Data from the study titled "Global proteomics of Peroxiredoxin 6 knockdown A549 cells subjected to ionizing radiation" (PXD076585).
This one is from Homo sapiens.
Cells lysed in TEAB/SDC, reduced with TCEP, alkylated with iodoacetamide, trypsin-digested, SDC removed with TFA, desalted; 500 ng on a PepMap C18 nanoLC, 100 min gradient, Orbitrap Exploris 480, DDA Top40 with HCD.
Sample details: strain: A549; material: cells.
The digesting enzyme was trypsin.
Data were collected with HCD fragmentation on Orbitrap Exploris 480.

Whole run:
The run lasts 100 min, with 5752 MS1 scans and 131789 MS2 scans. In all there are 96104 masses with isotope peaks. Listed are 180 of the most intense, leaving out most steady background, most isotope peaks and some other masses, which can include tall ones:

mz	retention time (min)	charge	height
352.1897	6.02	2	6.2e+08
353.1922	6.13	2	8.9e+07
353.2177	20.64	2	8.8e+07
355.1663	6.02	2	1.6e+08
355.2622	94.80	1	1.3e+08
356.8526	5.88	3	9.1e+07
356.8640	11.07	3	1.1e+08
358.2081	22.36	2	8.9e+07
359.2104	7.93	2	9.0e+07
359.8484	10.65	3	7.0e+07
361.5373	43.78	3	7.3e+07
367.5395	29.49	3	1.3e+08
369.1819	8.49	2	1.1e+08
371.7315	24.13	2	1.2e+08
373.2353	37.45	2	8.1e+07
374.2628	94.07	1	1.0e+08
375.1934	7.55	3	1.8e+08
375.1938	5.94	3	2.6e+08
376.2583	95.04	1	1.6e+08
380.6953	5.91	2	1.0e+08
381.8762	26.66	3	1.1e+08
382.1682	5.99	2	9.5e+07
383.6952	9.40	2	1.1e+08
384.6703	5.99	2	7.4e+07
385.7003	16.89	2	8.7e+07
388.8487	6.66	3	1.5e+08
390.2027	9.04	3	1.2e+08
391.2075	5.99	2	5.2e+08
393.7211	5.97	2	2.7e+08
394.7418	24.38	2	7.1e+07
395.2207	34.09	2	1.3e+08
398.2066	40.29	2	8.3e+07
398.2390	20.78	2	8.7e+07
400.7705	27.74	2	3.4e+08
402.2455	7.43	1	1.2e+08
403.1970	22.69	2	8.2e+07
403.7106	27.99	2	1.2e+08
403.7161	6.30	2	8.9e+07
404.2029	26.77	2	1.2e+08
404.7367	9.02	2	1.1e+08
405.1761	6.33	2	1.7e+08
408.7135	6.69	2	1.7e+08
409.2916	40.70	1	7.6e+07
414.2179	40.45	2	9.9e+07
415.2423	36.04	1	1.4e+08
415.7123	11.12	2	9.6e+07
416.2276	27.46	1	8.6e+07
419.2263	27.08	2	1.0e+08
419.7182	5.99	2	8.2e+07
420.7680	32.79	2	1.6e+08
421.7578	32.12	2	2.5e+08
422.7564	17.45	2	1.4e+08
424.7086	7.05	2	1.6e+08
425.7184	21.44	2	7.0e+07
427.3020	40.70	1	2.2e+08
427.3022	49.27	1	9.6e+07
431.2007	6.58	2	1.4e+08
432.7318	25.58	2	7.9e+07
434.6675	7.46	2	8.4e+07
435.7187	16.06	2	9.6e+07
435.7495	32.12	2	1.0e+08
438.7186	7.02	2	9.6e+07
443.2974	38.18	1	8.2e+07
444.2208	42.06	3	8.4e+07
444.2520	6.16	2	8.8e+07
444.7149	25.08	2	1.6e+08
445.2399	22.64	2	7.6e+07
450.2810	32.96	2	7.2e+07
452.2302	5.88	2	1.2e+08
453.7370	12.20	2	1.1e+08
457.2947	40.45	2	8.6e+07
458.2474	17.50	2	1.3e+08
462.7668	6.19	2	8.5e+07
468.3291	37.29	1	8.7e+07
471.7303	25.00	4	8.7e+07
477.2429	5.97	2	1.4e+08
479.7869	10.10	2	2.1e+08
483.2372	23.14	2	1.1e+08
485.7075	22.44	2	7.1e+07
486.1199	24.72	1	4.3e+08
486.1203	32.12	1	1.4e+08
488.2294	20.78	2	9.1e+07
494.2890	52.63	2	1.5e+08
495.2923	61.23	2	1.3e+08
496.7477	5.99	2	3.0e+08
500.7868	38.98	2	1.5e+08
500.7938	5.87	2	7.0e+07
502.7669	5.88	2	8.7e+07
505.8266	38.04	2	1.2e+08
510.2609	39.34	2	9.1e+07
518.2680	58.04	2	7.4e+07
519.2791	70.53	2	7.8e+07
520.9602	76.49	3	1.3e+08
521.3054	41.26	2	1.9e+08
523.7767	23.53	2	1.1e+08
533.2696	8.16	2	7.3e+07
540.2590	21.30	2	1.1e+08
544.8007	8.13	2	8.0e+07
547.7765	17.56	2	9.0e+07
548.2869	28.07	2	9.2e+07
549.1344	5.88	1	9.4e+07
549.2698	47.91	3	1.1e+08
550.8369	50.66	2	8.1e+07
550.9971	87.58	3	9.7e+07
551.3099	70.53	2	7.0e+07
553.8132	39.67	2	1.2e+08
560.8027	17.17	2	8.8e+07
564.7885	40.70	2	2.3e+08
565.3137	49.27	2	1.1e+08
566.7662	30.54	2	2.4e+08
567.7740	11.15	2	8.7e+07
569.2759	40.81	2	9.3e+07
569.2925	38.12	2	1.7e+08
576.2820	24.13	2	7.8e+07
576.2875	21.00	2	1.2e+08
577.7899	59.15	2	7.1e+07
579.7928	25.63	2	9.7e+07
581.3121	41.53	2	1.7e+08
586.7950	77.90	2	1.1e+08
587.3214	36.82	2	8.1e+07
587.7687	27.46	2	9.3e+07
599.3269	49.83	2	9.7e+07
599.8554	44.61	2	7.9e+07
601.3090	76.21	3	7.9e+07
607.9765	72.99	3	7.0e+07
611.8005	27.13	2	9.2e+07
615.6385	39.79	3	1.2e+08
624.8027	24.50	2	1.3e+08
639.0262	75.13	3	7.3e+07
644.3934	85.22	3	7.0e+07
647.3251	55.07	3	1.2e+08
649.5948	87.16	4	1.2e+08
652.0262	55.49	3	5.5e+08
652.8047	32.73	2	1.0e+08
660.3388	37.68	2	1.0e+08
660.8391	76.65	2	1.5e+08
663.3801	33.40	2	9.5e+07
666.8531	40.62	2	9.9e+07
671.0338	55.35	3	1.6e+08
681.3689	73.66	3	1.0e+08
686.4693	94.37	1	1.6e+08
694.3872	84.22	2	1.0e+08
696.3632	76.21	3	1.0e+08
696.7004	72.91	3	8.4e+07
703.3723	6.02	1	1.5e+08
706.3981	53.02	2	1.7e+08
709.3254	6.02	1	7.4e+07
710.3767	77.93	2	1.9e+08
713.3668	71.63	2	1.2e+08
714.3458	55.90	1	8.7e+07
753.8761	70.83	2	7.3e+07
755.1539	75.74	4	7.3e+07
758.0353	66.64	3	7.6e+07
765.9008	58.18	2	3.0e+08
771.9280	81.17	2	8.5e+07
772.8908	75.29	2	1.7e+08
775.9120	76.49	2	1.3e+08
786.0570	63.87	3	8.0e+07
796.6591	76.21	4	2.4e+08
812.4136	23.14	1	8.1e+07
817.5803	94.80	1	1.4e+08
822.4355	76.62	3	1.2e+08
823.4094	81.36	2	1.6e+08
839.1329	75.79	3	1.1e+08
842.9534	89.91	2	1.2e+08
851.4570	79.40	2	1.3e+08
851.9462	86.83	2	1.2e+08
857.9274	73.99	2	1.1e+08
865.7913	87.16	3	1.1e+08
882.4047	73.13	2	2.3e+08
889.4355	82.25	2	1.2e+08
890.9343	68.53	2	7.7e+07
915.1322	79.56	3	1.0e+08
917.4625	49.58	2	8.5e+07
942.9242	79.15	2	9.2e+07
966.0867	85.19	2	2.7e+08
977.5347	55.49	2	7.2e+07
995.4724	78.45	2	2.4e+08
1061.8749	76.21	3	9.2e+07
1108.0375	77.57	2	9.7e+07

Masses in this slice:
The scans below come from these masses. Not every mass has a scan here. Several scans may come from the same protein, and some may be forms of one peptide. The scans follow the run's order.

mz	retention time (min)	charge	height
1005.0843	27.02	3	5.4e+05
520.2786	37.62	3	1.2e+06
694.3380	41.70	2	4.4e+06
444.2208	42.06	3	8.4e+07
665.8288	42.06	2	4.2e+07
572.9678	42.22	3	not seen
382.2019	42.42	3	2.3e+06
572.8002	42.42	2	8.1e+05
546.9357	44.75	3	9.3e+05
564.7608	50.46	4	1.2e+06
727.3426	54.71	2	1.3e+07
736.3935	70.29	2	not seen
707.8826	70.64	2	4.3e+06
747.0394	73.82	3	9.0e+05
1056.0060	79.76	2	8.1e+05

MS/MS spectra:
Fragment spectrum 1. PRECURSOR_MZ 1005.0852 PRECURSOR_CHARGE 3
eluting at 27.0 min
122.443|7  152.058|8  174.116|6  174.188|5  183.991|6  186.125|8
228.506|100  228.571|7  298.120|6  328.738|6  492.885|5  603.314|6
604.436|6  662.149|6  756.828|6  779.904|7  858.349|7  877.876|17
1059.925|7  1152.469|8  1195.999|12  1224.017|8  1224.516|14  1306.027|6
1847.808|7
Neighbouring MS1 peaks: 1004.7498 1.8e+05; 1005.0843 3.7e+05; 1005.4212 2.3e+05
Assignment: SGGNSYGSGGASYNPGSHGGYGGGSGGGSSYQ[+0.9840]GK - 30% / SGGNSYGSGGASYN[+0.9840]PGSHGGYGGGSGGGSSYQGK - 10%
Positional isomers that this scan does not fully resolve.
Fragment annotation (best match):
| m/z | ion |
|---|---|
| 877.876 | y20++ |
| 1224.516 | y28++ |
| 1195.999 | y27++ |
| 1152.469 | y26++ |
| 186.125 | y2-H2O+ |
| 1059.925 | y23++ |
| 1306.027 | y29++ |
| 298.120 | b4-H2O+ |

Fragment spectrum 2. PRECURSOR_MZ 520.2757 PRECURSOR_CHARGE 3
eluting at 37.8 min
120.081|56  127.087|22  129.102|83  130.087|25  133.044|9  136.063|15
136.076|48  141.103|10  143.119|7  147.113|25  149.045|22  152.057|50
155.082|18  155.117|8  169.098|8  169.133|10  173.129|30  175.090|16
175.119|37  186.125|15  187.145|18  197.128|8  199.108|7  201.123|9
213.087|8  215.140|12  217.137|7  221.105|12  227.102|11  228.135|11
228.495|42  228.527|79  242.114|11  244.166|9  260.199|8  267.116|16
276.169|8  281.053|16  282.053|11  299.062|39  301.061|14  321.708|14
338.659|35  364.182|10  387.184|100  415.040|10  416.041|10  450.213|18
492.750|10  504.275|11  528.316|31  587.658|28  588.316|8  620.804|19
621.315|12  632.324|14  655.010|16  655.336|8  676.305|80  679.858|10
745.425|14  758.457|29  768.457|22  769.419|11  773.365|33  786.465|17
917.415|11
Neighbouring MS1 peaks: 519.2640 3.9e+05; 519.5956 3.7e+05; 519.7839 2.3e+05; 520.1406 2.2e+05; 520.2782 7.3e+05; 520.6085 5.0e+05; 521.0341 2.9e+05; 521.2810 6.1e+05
Assignment: RFKIPGSPPESMGR - 90%
Fragment annotation:
| m/z | ion |
|---|---|
| 387.184 | y7++ |
| 676.305 | y6+ |
| 120.081 | F immonium |
| 175.119 | y1+ |
| 338.659 | y6++ |
| 773.365 | y7+ |
| 768.457 | b7-H2O+ |
| 450.213 | y4+ |
| 786.465 | b7+ |
| 321.708 | b5++ |
| 242.114 | internal PGS |
| 917.415 | y9+ |
| 655.336 | b12-H2O++ |

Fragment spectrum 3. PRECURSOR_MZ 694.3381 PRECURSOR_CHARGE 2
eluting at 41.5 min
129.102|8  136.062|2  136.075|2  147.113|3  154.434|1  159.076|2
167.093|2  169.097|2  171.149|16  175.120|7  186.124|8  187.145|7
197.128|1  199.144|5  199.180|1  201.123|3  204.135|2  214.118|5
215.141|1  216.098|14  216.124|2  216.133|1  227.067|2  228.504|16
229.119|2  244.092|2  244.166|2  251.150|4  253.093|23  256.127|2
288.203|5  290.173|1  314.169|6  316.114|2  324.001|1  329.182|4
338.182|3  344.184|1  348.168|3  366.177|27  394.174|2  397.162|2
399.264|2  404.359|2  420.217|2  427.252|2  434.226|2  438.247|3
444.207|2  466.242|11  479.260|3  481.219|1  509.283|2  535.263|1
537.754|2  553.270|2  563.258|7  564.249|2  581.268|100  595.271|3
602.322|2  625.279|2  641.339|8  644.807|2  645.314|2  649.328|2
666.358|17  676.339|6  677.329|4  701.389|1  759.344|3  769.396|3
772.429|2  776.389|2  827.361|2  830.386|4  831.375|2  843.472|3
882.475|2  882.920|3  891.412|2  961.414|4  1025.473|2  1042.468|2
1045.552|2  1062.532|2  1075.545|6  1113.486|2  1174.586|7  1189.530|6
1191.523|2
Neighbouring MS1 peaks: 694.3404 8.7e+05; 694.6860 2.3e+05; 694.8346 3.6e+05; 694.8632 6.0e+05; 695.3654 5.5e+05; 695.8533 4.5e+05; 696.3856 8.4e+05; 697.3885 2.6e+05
Assignment: VVDLMAHM[+57.0215]ASKE - 25% / VVDLMAH[+57.0215]MASKE - 15%
Positional isomers that this scan does not fully resolve.
Fragment annotation (best match):
| m/z | ion |
|---|---|
| 171.149 | a2+ |
| 314.169 | b3+ |
| 1189.530 | y10+ |
| 199.144 | b2+ |
| 830.386 | y7+ |
| 961.414 | y8+ |
| 759.344 | y6+ |
| 595.271 | y10++ |
| 1025.473 | b9+ |
| 645.314 | y11++ isotope |
| 427.252 | b4+ |
| 537.754 | y9++ |
| 644.807 | y11++ |
| 434.226 | y4+ |
| 481.219 | y8++ |

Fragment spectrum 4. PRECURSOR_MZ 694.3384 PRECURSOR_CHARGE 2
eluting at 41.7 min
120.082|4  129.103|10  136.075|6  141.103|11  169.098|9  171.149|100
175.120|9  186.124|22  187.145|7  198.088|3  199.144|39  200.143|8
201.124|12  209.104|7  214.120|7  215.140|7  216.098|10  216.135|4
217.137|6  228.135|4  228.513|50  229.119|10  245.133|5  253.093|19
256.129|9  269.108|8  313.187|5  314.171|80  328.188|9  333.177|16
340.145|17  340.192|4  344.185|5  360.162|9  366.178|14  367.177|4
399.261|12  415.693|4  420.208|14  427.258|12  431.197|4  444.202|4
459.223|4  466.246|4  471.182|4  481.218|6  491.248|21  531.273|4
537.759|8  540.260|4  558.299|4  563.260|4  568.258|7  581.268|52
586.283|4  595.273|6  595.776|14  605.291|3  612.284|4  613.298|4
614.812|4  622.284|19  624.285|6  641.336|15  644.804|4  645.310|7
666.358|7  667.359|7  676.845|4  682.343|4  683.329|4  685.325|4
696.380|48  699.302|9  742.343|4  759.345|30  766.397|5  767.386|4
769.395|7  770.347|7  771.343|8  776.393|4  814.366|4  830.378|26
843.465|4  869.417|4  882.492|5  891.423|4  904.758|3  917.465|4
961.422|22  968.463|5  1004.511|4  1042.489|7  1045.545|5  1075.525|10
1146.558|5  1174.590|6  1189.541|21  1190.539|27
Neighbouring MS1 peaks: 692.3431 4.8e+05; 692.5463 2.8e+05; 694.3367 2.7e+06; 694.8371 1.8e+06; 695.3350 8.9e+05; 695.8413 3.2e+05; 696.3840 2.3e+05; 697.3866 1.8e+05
Assignment: VVDLMAHMASK[+57.0215]E - 70%
Fragment annotation:
| m/z | ion |
|---|---|
| 171.149 | a2+ |
| 314.171 | b3+ |
| 199.144 | b2+ |
| 759.345 | y6+ |
| 1190.539 | y10+ isotope |
| 830.378 | y7+ |
| 961.422 | y8+ |
| 1189.541 | y10+ |
| 491.248 | y4+ |
| 622.284 | y5+ |
| 340.145 | internal MAH |
| 333.177 | y2+ |
| 420.208 | y3+ |
| 427.258 | b4+ |
| 399.261 | a4+ |
| 328.188 | internal VDL |
| 360.162 | internal DLM |
| 537.759 | y9++ |
| 481.218 | y8++ |
| 595.273 | y10++ |
| 766.397 | b7+ |
| 968.463 | b9+ |
| 471.182 | internal MAHM |
| 644.804 | y11++ |
| 558.299 | b5+ |
| 431.197 | internal DLMA |
| 685.325 | prec-H2O++ |
| 415.693 | y7++ |

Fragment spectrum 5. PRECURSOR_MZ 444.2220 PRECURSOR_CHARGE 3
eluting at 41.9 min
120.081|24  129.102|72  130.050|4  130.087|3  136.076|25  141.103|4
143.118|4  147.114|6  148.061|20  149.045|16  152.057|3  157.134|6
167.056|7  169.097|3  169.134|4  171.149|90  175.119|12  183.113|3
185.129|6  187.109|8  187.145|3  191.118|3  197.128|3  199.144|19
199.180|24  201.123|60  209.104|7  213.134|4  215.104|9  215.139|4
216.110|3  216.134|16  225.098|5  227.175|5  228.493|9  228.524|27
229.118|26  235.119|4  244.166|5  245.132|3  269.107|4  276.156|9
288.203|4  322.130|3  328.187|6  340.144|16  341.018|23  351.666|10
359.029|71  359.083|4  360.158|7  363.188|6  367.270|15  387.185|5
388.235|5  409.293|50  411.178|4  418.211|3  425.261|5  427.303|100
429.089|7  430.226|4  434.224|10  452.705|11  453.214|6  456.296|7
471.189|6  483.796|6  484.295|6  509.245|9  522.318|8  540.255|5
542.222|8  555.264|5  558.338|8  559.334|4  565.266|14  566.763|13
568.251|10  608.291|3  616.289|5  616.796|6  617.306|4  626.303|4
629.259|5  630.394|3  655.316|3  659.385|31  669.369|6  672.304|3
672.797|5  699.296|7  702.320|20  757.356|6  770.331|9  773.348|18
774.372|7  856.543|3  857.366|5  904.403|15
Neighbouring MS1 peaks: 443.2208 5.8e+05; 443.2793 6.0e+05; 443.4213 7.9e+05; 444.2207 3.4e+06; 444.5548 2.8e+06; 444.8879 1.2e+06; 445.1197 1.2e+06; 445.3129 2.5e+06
Assignment: VVDLMAHMASKE - 99%
Fragment annotation:
| m/z | ion |
|---|---|
| 171.149 | a2+ |
| 702.320 | y6+ |
| 148.061 | y1+ |
| 199.144 | b2+ |
| 340.144 | internal MAH |
| 904.403 | y8+ |
| 565.266 | y5+ |
| 566.763 | y10++ |
| 452.705 | y8++ |
| 434.224 | y4+ |
| 351.666 | y6++ |
| 509.245 | y9++ |
| 276.156 | y2+ |
| 209.104 | y4-NH3++ |
| 360.158 | internal DLM |
| 328.187 | internal VDL |
| 363.188 | y3+ |
| 616.796 | y11++ isotope |
| 387.185 | y7++ |
| 616.289 | y11++ |
| 130.050 | y1-H2O+ |
| 418.211 | internal MASK |

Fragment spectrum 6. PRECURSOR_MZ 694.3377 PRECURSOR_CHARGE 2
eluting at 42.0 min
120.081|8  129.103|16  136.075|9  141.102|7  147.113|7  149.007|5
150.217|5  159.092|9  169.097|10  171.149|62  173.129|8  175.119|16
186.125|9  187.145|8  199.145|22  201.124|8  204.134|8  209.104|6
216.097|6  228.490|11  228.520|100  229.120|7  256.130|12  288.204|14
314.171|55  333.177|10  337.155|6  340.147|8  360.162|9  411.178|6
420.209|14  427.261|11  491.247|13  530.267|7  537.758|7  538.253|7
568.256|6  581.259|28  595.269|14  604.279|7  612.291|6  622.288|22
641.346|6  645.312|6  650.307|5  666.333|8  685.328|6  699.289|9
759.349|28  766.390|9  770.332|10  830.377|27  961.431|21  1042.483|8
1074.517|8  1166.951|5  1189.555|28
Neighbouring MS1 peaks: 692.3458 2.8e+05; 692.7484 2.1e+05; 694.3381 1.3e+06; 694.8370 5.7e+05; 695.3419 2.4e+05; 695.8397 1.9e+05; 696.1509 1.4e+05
Compared with scan 5, this peptide measures about 57.02 Da heavier. The peaks in common include scan 5's b2+. Moved by the same mass: that scan's y2+ to 333.177, y3+ to 420.209, y4+ to 491.247, y5+ to 622.288, y6+ to 759.349.
Assignment: VVDLMAHMASK[+57.0215]E - 70% / VVDLMAHMASKE[+57.0215] - 5%
Positional isomers that this scan does not fully resolve.
Fragment annotation (best match):
| m/z | ion |
|---|---|
| 171.149 | a2+ |
| 314.171 | b3+ |
| 759.349 | y6+ |
| 1189.555 | y10+ |
| 830.377 | y7+ |
| 199.145 | b2+ |
| 622.288 | y5+ |
| 961.431 | y8+ |
| 595.269 | y10++ |
| 420.209 | y3+ |
| 491.247 | y4+ |
| 427.261 | b4+ |
| 333.177 | y2+ |
| 766.390 | b7+ |
| 360.162 | internal DLM |
| 1074.517 | y9+ |
| 201.124 | internal DL-CO |
| 340.147 | internal MAH |
| 604.279 | y5-H2O+ |
| 229.120 | internal DL |
| 537.758 | y9++ |
| 612.291 | b11-NH3++ |
| 209.104 | internal AH |
| 685.328 | prec-H2O++ |

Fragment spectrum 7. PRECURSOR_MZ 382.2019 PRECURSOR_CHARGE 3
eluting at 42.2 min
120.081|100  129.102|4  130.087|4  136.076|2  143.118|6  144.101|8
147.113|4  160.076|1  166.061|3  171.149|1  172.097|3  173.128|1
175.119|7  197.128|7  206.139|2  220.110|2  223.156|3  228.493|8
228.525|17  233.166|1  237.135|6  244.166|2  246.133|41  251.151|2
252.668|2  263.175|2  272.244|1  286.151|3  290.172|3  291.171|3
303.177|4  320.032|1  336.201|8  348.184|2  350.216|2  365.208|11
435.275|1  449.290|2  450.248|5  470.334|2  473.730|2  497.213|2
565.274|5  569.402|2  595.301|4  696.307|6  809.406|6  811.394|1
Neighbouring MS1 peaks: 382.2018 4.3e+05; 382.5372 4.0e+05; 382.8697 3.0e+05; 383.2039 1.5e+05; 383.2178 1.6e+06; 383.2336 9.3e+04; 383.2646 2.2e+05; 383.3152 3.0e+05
Assignment: VVHIMDFQR - 99%
Fragment annotation:
| m/z | ion |
|---|---|
| 120.081 | F immonium |
| 336.201 | b3+ |
| 175.119 | y1+ |
| 237.135 | internal VH |
| 809.406 | y6+ |
| 696.307 | y5+ |
| 565.274 | y4+ |
| 450.248 | y3+ |
| 303.177 | y2+ |
| 286.151 | y2-NH3+ |
| 223.156 | internal HI-CO |
| 473.730 | y7++ |
| 251.151 | internal HI |
| 350.216 | internal VHI |
| 449.290 | b4+ |
| 348.184 | b6++ |
| 171.149 | a2+ |

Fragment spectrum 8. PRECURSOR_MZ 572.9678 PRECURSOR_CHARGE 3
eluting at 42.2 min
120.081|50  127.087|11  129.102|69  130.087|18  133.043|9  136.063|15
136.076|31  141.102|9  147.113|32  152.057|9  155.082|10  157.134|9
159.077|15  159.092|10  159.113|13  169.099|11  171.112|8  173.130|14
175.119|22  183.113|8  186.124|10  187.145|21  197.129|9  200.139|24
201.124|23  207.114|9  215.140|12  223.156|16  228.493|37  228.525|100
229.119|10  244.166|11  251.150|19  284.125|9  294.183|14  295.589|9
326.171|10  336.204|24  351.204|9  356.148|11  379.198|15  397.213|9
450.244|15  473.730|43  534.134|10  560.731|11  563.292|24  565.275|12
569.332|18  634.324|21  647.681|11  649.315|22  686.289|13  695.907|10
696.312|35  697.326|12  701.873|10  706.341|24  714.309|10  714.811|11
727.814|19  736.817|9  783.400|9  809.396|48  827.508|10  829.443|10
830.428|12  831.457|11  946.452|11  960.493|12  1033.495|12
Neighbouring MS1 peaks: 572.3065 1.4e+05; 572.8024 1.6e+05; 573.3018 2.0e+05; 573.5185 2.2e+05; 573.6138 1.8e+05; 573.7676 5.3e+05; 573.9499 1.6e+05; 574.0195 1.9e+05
Compared with scan 7, this peptide measures about 572.30 Da heavier. Shared peaks include scan 7's y1+, y3+, y4+, y5+, y6+ and y7++. Shifted by that mass, divided by the ion's charge: that scan's b6++ to 634.324 (b11++ here).
Assignment: VETSRVVHIMDFQR - 99%
Fragment annotation:
| m/z | ion |
|---|---|
| 120.081 | F immonium |
| 809.396 | y6+ |
| 473.730 | y7++ |
| 696.312 | y5+ |
| 336.204 | internal VVH |
| 201.124 | a2+ |
| 175.119 | y1+ |
| 634.324 | b11++ |
| 450.244 | y3+ |
| 565.275 | y4+ |
| 946.452 | y7+ |
| 229.119 | b2+ |

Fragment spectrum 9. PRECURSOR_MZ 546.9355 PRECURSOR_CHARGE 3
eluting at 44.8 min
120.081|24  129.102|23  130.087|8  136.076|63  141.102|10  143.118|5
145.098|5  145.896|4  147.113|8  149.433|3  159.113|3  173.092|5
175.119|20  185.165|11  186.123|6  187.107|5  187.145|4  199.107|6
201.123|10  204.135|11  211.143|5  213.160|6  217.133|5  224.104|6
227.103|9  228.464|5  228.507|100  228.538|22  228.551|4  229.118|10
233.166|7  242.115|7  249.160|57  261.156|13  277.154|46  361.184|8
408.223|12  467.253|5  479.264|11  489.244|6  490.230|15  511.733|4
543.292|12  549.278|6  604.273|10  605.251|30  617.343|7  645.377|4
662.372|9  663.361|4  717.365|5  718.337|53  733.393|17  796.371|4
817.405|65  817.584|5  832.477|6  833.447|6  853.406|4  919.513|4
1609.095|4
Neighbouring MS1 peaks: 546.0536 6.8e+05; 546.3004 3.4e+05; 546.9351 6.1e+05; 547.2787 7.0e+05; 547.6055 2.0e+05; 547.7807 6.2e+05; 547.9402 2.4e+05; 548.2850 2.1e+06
Assignment: K[+57.0215]VFANPEDC[+57.0215]VAFGK - 35% / KVFANPEDC[+57.0215]VAFGK[+57.0215] - 20% / [+57.0215]-KVFANPEDC[+57.0215]VAFGK - 10%
Positional isomers that this scan does not fully resolve.
Fragment annotation (best match):
| m/z | ion |
|---|---|
| 718.337 | b12++ |
| 120.081 | F immonium |
| 129.102 | y1-H2O+ |
| 261.156 | y5++ |
| 204.135 | y2+ |
| 604.273 | y11++ |
| 130.087 | y1-NH3+ |
| 147.113 | y1+ |
| 617.343 | b5+ |
| 186.123 | y2-H2O+ |
| 187.107 | y2-NH3+ |
| 796.371 | y7+ |
| 511.733 | y9++ |

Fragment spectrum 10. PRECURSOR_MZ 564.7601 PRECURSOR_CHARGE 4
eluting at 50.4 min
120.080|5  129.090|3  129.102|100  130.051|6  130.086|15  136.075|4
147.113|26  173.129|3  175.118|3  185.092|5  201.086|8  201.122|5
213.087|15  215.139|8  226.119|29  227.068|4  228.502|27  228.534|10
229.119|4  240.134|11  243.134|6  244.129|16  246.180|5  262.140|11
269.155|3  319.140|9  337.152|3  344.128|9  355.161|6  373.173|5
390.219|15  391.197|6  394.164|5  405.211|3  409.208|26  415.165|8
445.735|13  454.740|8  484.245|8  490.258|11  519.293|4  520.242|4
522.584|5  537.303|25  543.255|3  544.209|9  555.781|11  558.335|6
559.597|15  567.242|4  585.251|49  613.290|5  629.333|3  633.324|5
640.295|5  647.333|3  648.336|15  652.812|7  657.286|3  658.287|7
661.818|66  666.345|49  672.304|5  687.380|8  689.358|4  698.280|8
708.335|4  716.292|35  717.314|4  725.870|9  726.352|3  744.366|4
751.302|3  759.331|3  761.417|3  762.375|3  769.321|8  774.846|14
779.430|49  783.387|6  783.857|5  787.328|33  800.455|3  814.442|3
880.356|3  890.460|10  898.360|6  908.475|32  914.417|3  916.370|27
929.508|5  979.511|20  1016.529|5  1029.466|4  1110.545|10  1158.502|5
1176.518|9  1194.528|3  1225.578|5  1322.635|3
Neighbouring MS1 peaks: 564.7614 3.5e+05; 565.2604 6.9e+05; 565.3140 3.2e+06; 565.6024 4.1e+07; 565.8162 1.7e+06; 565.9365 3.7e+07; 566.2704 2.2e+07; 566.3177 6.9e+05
Assignment: not identified

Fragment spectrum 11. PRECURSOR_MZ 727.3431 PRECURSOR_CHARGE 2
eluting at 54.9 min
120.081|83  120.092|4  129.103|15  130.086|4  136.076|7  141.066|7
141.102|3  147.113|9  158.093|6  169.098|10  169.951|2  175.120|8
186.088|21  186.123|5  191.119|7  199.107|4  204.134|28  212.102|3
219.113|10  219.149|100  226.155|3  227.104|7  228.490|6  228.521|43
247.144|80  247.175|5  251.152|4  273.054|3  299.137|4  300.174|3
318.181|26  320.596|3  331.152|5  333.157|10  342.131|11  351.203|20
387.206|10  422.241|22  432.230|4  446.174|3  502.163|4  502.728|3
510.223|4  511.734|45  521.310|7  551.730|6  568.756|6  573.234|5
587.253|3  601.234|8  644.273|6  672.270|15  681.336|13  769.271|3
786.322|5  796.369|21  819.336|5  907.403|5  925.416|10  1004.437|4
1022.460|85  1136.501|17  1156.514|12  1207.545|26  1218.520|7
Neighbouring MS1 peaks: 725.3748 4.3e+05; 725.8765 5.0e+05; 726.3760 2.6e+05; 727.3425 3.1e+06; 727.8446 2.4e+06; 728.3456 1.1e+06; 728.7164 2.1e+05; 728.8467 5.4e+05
Assignment: VFANPEDC[+57.0215]VAFGK - 99%
Fragment annotation:
| m/z | ion |
|---|---|
| 219.149 | a2+ |
| 1022.460 | y9+ |
| 120.081 | F immonium |
| 247.144 | b2+ |
| 511.734 | y9++ |
| 204.134 | y2+ |
| 318.181 | b3+ |
| 1207.545 | y11+ |
| 422.241 | y4+ |
| 796.369 | y7+ |
| 186.088 | internal AN |
| 351.203 | y3+ |
| 1136.501 | y10+ |
| 672.270 | internal PEDC[+57.0215]VA |
| 129.103 | y1-H2O+ |
| 681.336 | y6+ |
| 342.131 | internal PED |
| 333.157 | internal FAN |
| 925.416 | y8+ |
| 219.113 | internal FA |
| 147.113 | y1+ |
| 227.104 | internal PE |
| 521.310 | y5+ |
| 191.119 | internal FA-CO |
| 568.756 | y10++ |
| 158.093 | internal AN-CO |
| 907.403 | y8-H2O+ |
| 186.123 | y2-H2O+ |
| 432.230 | b4+ |
| 502.163 | internal PEDC[+57.0215] |
| 199.107 | internal PE-CO |
| 130.086 | y1-NH3+ |
| 300.174 | b3-H2O+ |
| 502.728 | y9-H2O++ |
| 446.174 | internal DC[+57.0215]VA |
| 212.102 | internal NP |

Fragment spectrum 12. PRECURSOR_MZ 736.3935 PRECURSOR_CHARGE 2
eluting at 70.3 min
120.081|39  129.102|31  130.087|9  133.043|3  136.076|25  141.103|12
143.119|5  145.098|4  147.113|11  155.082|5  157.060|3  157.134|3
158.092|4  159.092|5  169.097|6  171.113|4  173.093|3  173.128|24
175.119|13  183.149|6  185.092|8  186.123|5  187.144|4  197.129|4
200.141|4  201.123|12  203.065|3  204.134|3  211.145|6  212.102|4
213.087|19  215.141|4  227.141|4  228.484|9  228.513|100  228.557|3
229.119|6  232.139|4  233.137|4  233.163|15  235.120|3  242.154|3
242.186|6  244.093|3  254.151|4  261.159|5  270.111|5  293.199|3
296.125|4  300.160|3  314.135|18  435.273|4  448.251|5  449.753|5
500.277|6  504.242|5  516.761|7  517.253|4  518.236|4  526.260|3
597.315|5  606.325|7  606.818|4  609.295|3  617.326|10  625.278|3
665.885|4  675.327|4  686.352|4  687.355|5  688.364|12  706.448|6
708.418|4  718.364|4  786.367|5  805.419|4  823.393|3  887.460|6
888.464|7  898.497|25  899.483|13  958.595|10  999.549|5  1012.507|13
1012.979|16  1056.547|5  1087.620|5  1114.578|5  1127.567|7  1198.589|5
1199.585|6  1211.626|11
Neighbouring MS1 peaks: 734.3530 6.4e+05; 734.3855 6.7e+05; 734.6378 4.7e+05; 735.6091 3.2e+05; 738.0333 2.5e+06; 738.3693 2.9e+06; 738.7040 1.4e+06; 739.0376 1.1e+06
Assignment: LFPDTPLALD[+57.0215]ANK - 70%
Fragment annotation:
| m/z | ion |
|---|---|
| 120.081 | F immonium |
| 129.102 | y1-H2O+ |
| 898.497 | y8+ |
| 314.135 | internal PDT |
| 233.163 | a2+ |
| 688.364 | y6+ |
| 1211.626 | b11+ |
| 147.113 | y1+ |
| 617.326 | y5+ |
| 130.087 | y1-NH3+ |
| 606.325 | y11++ |
| 500.277 | y9++ |
| 999.549 | y9+ |
| 504.242 | y4+ |
| 449.753 | y8++ |
| 597.315 | y11-H2O++ |
| 1114.578 | y10+ |
| 261.159 | b2+ |
| 296.125 | internal PDT-H2O |

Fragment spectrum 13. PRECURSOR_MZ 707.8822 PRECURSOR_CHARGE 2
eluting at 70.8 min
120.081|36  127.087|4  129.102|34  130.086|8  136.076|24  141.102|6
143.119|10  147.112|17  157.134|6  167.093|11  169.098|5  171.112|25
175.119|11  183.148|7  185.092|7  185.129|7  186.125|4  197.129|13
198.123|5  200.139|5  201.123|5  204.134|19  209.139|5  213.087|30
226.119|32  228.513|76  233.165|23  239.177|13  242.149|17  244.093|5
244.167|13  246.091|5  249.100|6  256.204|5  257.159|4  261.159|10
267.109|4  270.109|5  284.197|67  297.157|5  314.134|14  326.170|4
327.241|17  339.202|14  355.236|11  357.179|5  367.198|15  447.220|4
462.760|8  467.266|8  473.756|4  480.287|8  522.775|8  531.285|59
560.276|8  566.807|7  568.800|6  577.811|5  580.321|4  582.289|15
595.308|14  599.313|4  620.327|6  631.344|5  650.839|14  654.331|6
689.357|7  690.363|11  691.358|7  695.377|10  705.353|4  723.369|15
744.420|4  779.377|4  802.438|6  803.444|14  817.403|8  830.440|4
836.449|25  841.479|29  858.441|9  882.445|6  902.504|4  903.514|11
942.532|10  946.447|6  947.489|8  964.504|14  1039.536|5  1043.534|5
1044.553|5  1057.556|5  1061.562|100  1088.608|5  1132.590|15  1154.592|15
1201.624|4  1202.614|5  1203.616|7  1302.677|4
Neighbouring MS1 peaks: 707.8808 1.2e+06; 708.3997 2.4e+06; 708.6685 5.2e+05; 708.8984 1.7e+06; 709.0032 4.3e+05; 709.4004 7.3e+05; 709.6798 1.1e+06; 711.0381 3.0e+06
Assignment: LFPDTPLALDANK - 99%
Fragment annotation:
| m/z | ion |
|---|---|
| 120.081 | F immonium |
| 129.102 | y1-H2O+ |
| 841.479 | y8+ |
| 233.165 | a2+ |
| 147.112 | y1+ |
| 1154.592 | b11+ |
| 942.532 | y9+ |
| 261.159 | b2+ |
| 462.760 | y9-H2O++ |
| 130.086 | y1-NH3+ |
| 568.800 | y11-H2O++ |
| 577.811 | y11++ |
| 631.344 | y6+ |
| 1039.536 | y10-H2O+ |
| 1057.556 | y10+ |
| 744.420 | y7+ |
| 447.220 | y4+ |

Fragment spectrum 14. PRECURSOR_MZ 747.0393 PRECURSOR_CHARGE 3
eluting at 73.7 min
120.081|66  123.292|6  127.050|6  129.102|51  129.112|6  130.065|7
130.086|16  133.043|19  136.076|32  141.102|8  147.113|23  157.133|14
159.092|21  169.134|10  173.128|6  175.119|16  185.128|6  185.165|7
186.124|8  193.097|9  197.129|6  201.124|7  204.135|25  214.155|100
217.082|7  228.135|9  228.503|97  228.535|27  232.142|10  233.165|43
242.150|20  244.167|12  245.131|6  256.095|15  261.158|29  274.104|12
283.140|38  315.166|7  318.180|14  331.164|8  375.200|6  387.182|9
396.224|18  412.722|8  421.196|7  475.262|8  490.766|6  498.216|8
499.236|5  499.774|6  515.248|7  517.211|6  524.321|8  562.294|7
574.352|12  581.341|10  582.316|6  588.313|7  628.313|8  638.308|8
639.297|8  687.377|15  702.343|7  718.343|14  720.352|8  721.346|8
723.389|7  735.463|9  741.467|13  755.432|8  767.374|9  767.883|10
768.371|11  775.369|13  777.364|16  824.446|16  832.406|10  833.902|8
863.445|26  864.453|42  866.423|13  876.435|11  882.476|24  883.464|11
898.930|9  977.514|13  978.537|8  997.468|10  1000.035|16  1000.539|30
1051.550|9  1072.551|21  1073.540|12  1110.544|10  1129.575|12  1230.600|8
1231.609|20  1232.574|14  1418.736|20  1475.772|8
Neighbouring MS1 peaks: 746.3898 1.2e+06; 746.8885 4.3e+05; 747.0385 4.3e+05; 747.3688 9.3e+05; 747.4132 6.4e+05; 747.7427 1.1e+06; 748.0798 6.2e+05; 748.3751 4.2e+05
Assignment: KSDIYVC[+57.0215]MISFAHNVAAQGK - 99%
Fragment annotation:
| m/z | ion |
|---|---|
| 120.081 | F immonium |
| 129.102 | y1-H2O+ |
| 136.076 | Y immonium |
| 204.135 | y2+ |
| 147.113 | y1+ |
| 133.043 | C(cam) immonium |
| 824.446 | y8+ |
| 130.086 | y1-NH3+ |
| 687.377 | y7+ |
| 866.423 | b7+ |
| 1129.575 | y11+ |
| 768.371 | b13-NH3++ |
| 1110.544 | b9+ |
| 767.883 | b13-H2O++ |
| 997.468 | b8+ |
| 767.374 | y14++ |
| 186.124 | y2-H2O+ |
| 412.722 | y8++ |
| 331.164 | b3+ |
| 833.902 | b14++ |
| 315.166 | y3-NH3+ |
| 499.236 | b8++ |

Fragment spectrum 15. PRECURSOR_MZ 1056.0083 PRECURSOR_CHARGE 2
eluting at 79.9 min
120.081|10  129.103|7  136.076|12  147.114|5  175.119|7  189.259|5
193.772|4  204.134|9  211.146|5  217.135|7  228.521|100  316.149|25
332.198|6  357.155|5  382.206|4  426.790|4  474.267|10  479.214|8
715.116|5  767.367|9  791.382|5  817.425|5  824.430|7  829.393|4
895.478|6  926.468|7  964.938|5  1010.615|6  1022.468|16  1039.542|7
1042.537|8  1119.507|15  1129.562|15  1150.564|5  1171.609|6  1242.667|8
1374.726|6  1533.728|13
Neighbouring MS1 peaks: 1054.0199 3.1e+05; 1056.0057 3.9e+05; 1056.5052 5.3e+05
Compared with scan 14, this peptide measures about 128.09 Da lighter. Recurring here: scan 14's y1+, y2+, y8+, y11+ and y14++.
Assignment: SDIYVC[+57.0215]MISFAHNVAAQGK - 99%
Fragment annotation:
| m/z | ion |
|---|---|
| 316.149 | b3+ |
| 1129.562 | y11+ |
| 1533.728 | y14+ |
| 136.076 | Y immonium |
| 120.081 | F immonium |
| 474.267 | y5+ |
| 204.134 | y2+ |
| 767.367 | y14++ |
| 1042.537 | y10+ |
| 479.214 | b4+ |
| 1242.667 | y12+ |
| 129.103 | y1-H2O+ |
| 824.430 | y8+ |
| 332.198 | y3+ |
| 895.478 | y9+ |
| 147.114 | y1+ |

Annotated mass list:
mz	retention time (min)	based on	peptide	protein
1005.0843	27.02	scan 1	SGGNSYGSGGASYNPGSHGGYGGGSGGGSSYQ[+0.9840]GK (only a guess)	ILF3, if the peptide is right
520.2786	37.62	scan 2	RFKIPGSPPESMGR	GDI2
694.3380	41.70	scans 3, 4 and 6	VVDLMAHMASK[+57.0215]E (uncertain)	GAPDH, if the peptide is right
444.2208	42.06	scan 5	VVDLMAHMASKE	GAPDH
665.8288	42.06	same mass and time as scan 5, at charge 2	VVDLMAHMASKE	GAPDH
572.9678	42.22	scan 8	VETSRVVHIMDFQR	MATR3
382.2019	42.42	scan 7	VVHIMDFQR	MATR3
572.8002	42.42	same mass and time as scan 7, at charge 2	VVHIMDFQR	MATR3
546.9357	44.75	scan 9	K[+57.0215]VFANPEDC[+57.0215]VAFGK (only a guess)	MGST1, if the peptide is right
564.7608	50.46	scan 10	unlabelled	-
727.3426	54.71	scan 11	VFANPEDC[+57.0215]VAFGK	MGST1
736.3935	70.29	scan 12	LFPDTPLALD[+57.0215]ANK (uncertain)	ILF3, if the peptide is right
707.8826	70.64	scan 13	LFPDTPLALDANK	ILF3
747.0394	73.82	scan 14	KSDIYVC[+57.0215]MISFAHNVAAQGK	GDI2
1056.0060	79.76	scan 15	SDIYVC[+57.0215]MISFAHNVAAQGK	GDI2

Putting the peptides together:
- Scans 2, 14 and 15: 3 peptides of Rab GDP dissociation inhibitor beta (GDI2, P50395). These scans cover residues 55-68 and 329-348 of its 445 residues.
- Scans 7 and 8: 2 peptides of Matrin-3 (MATR3, P43243). These scans cover residues 394-407 of its 847 residues.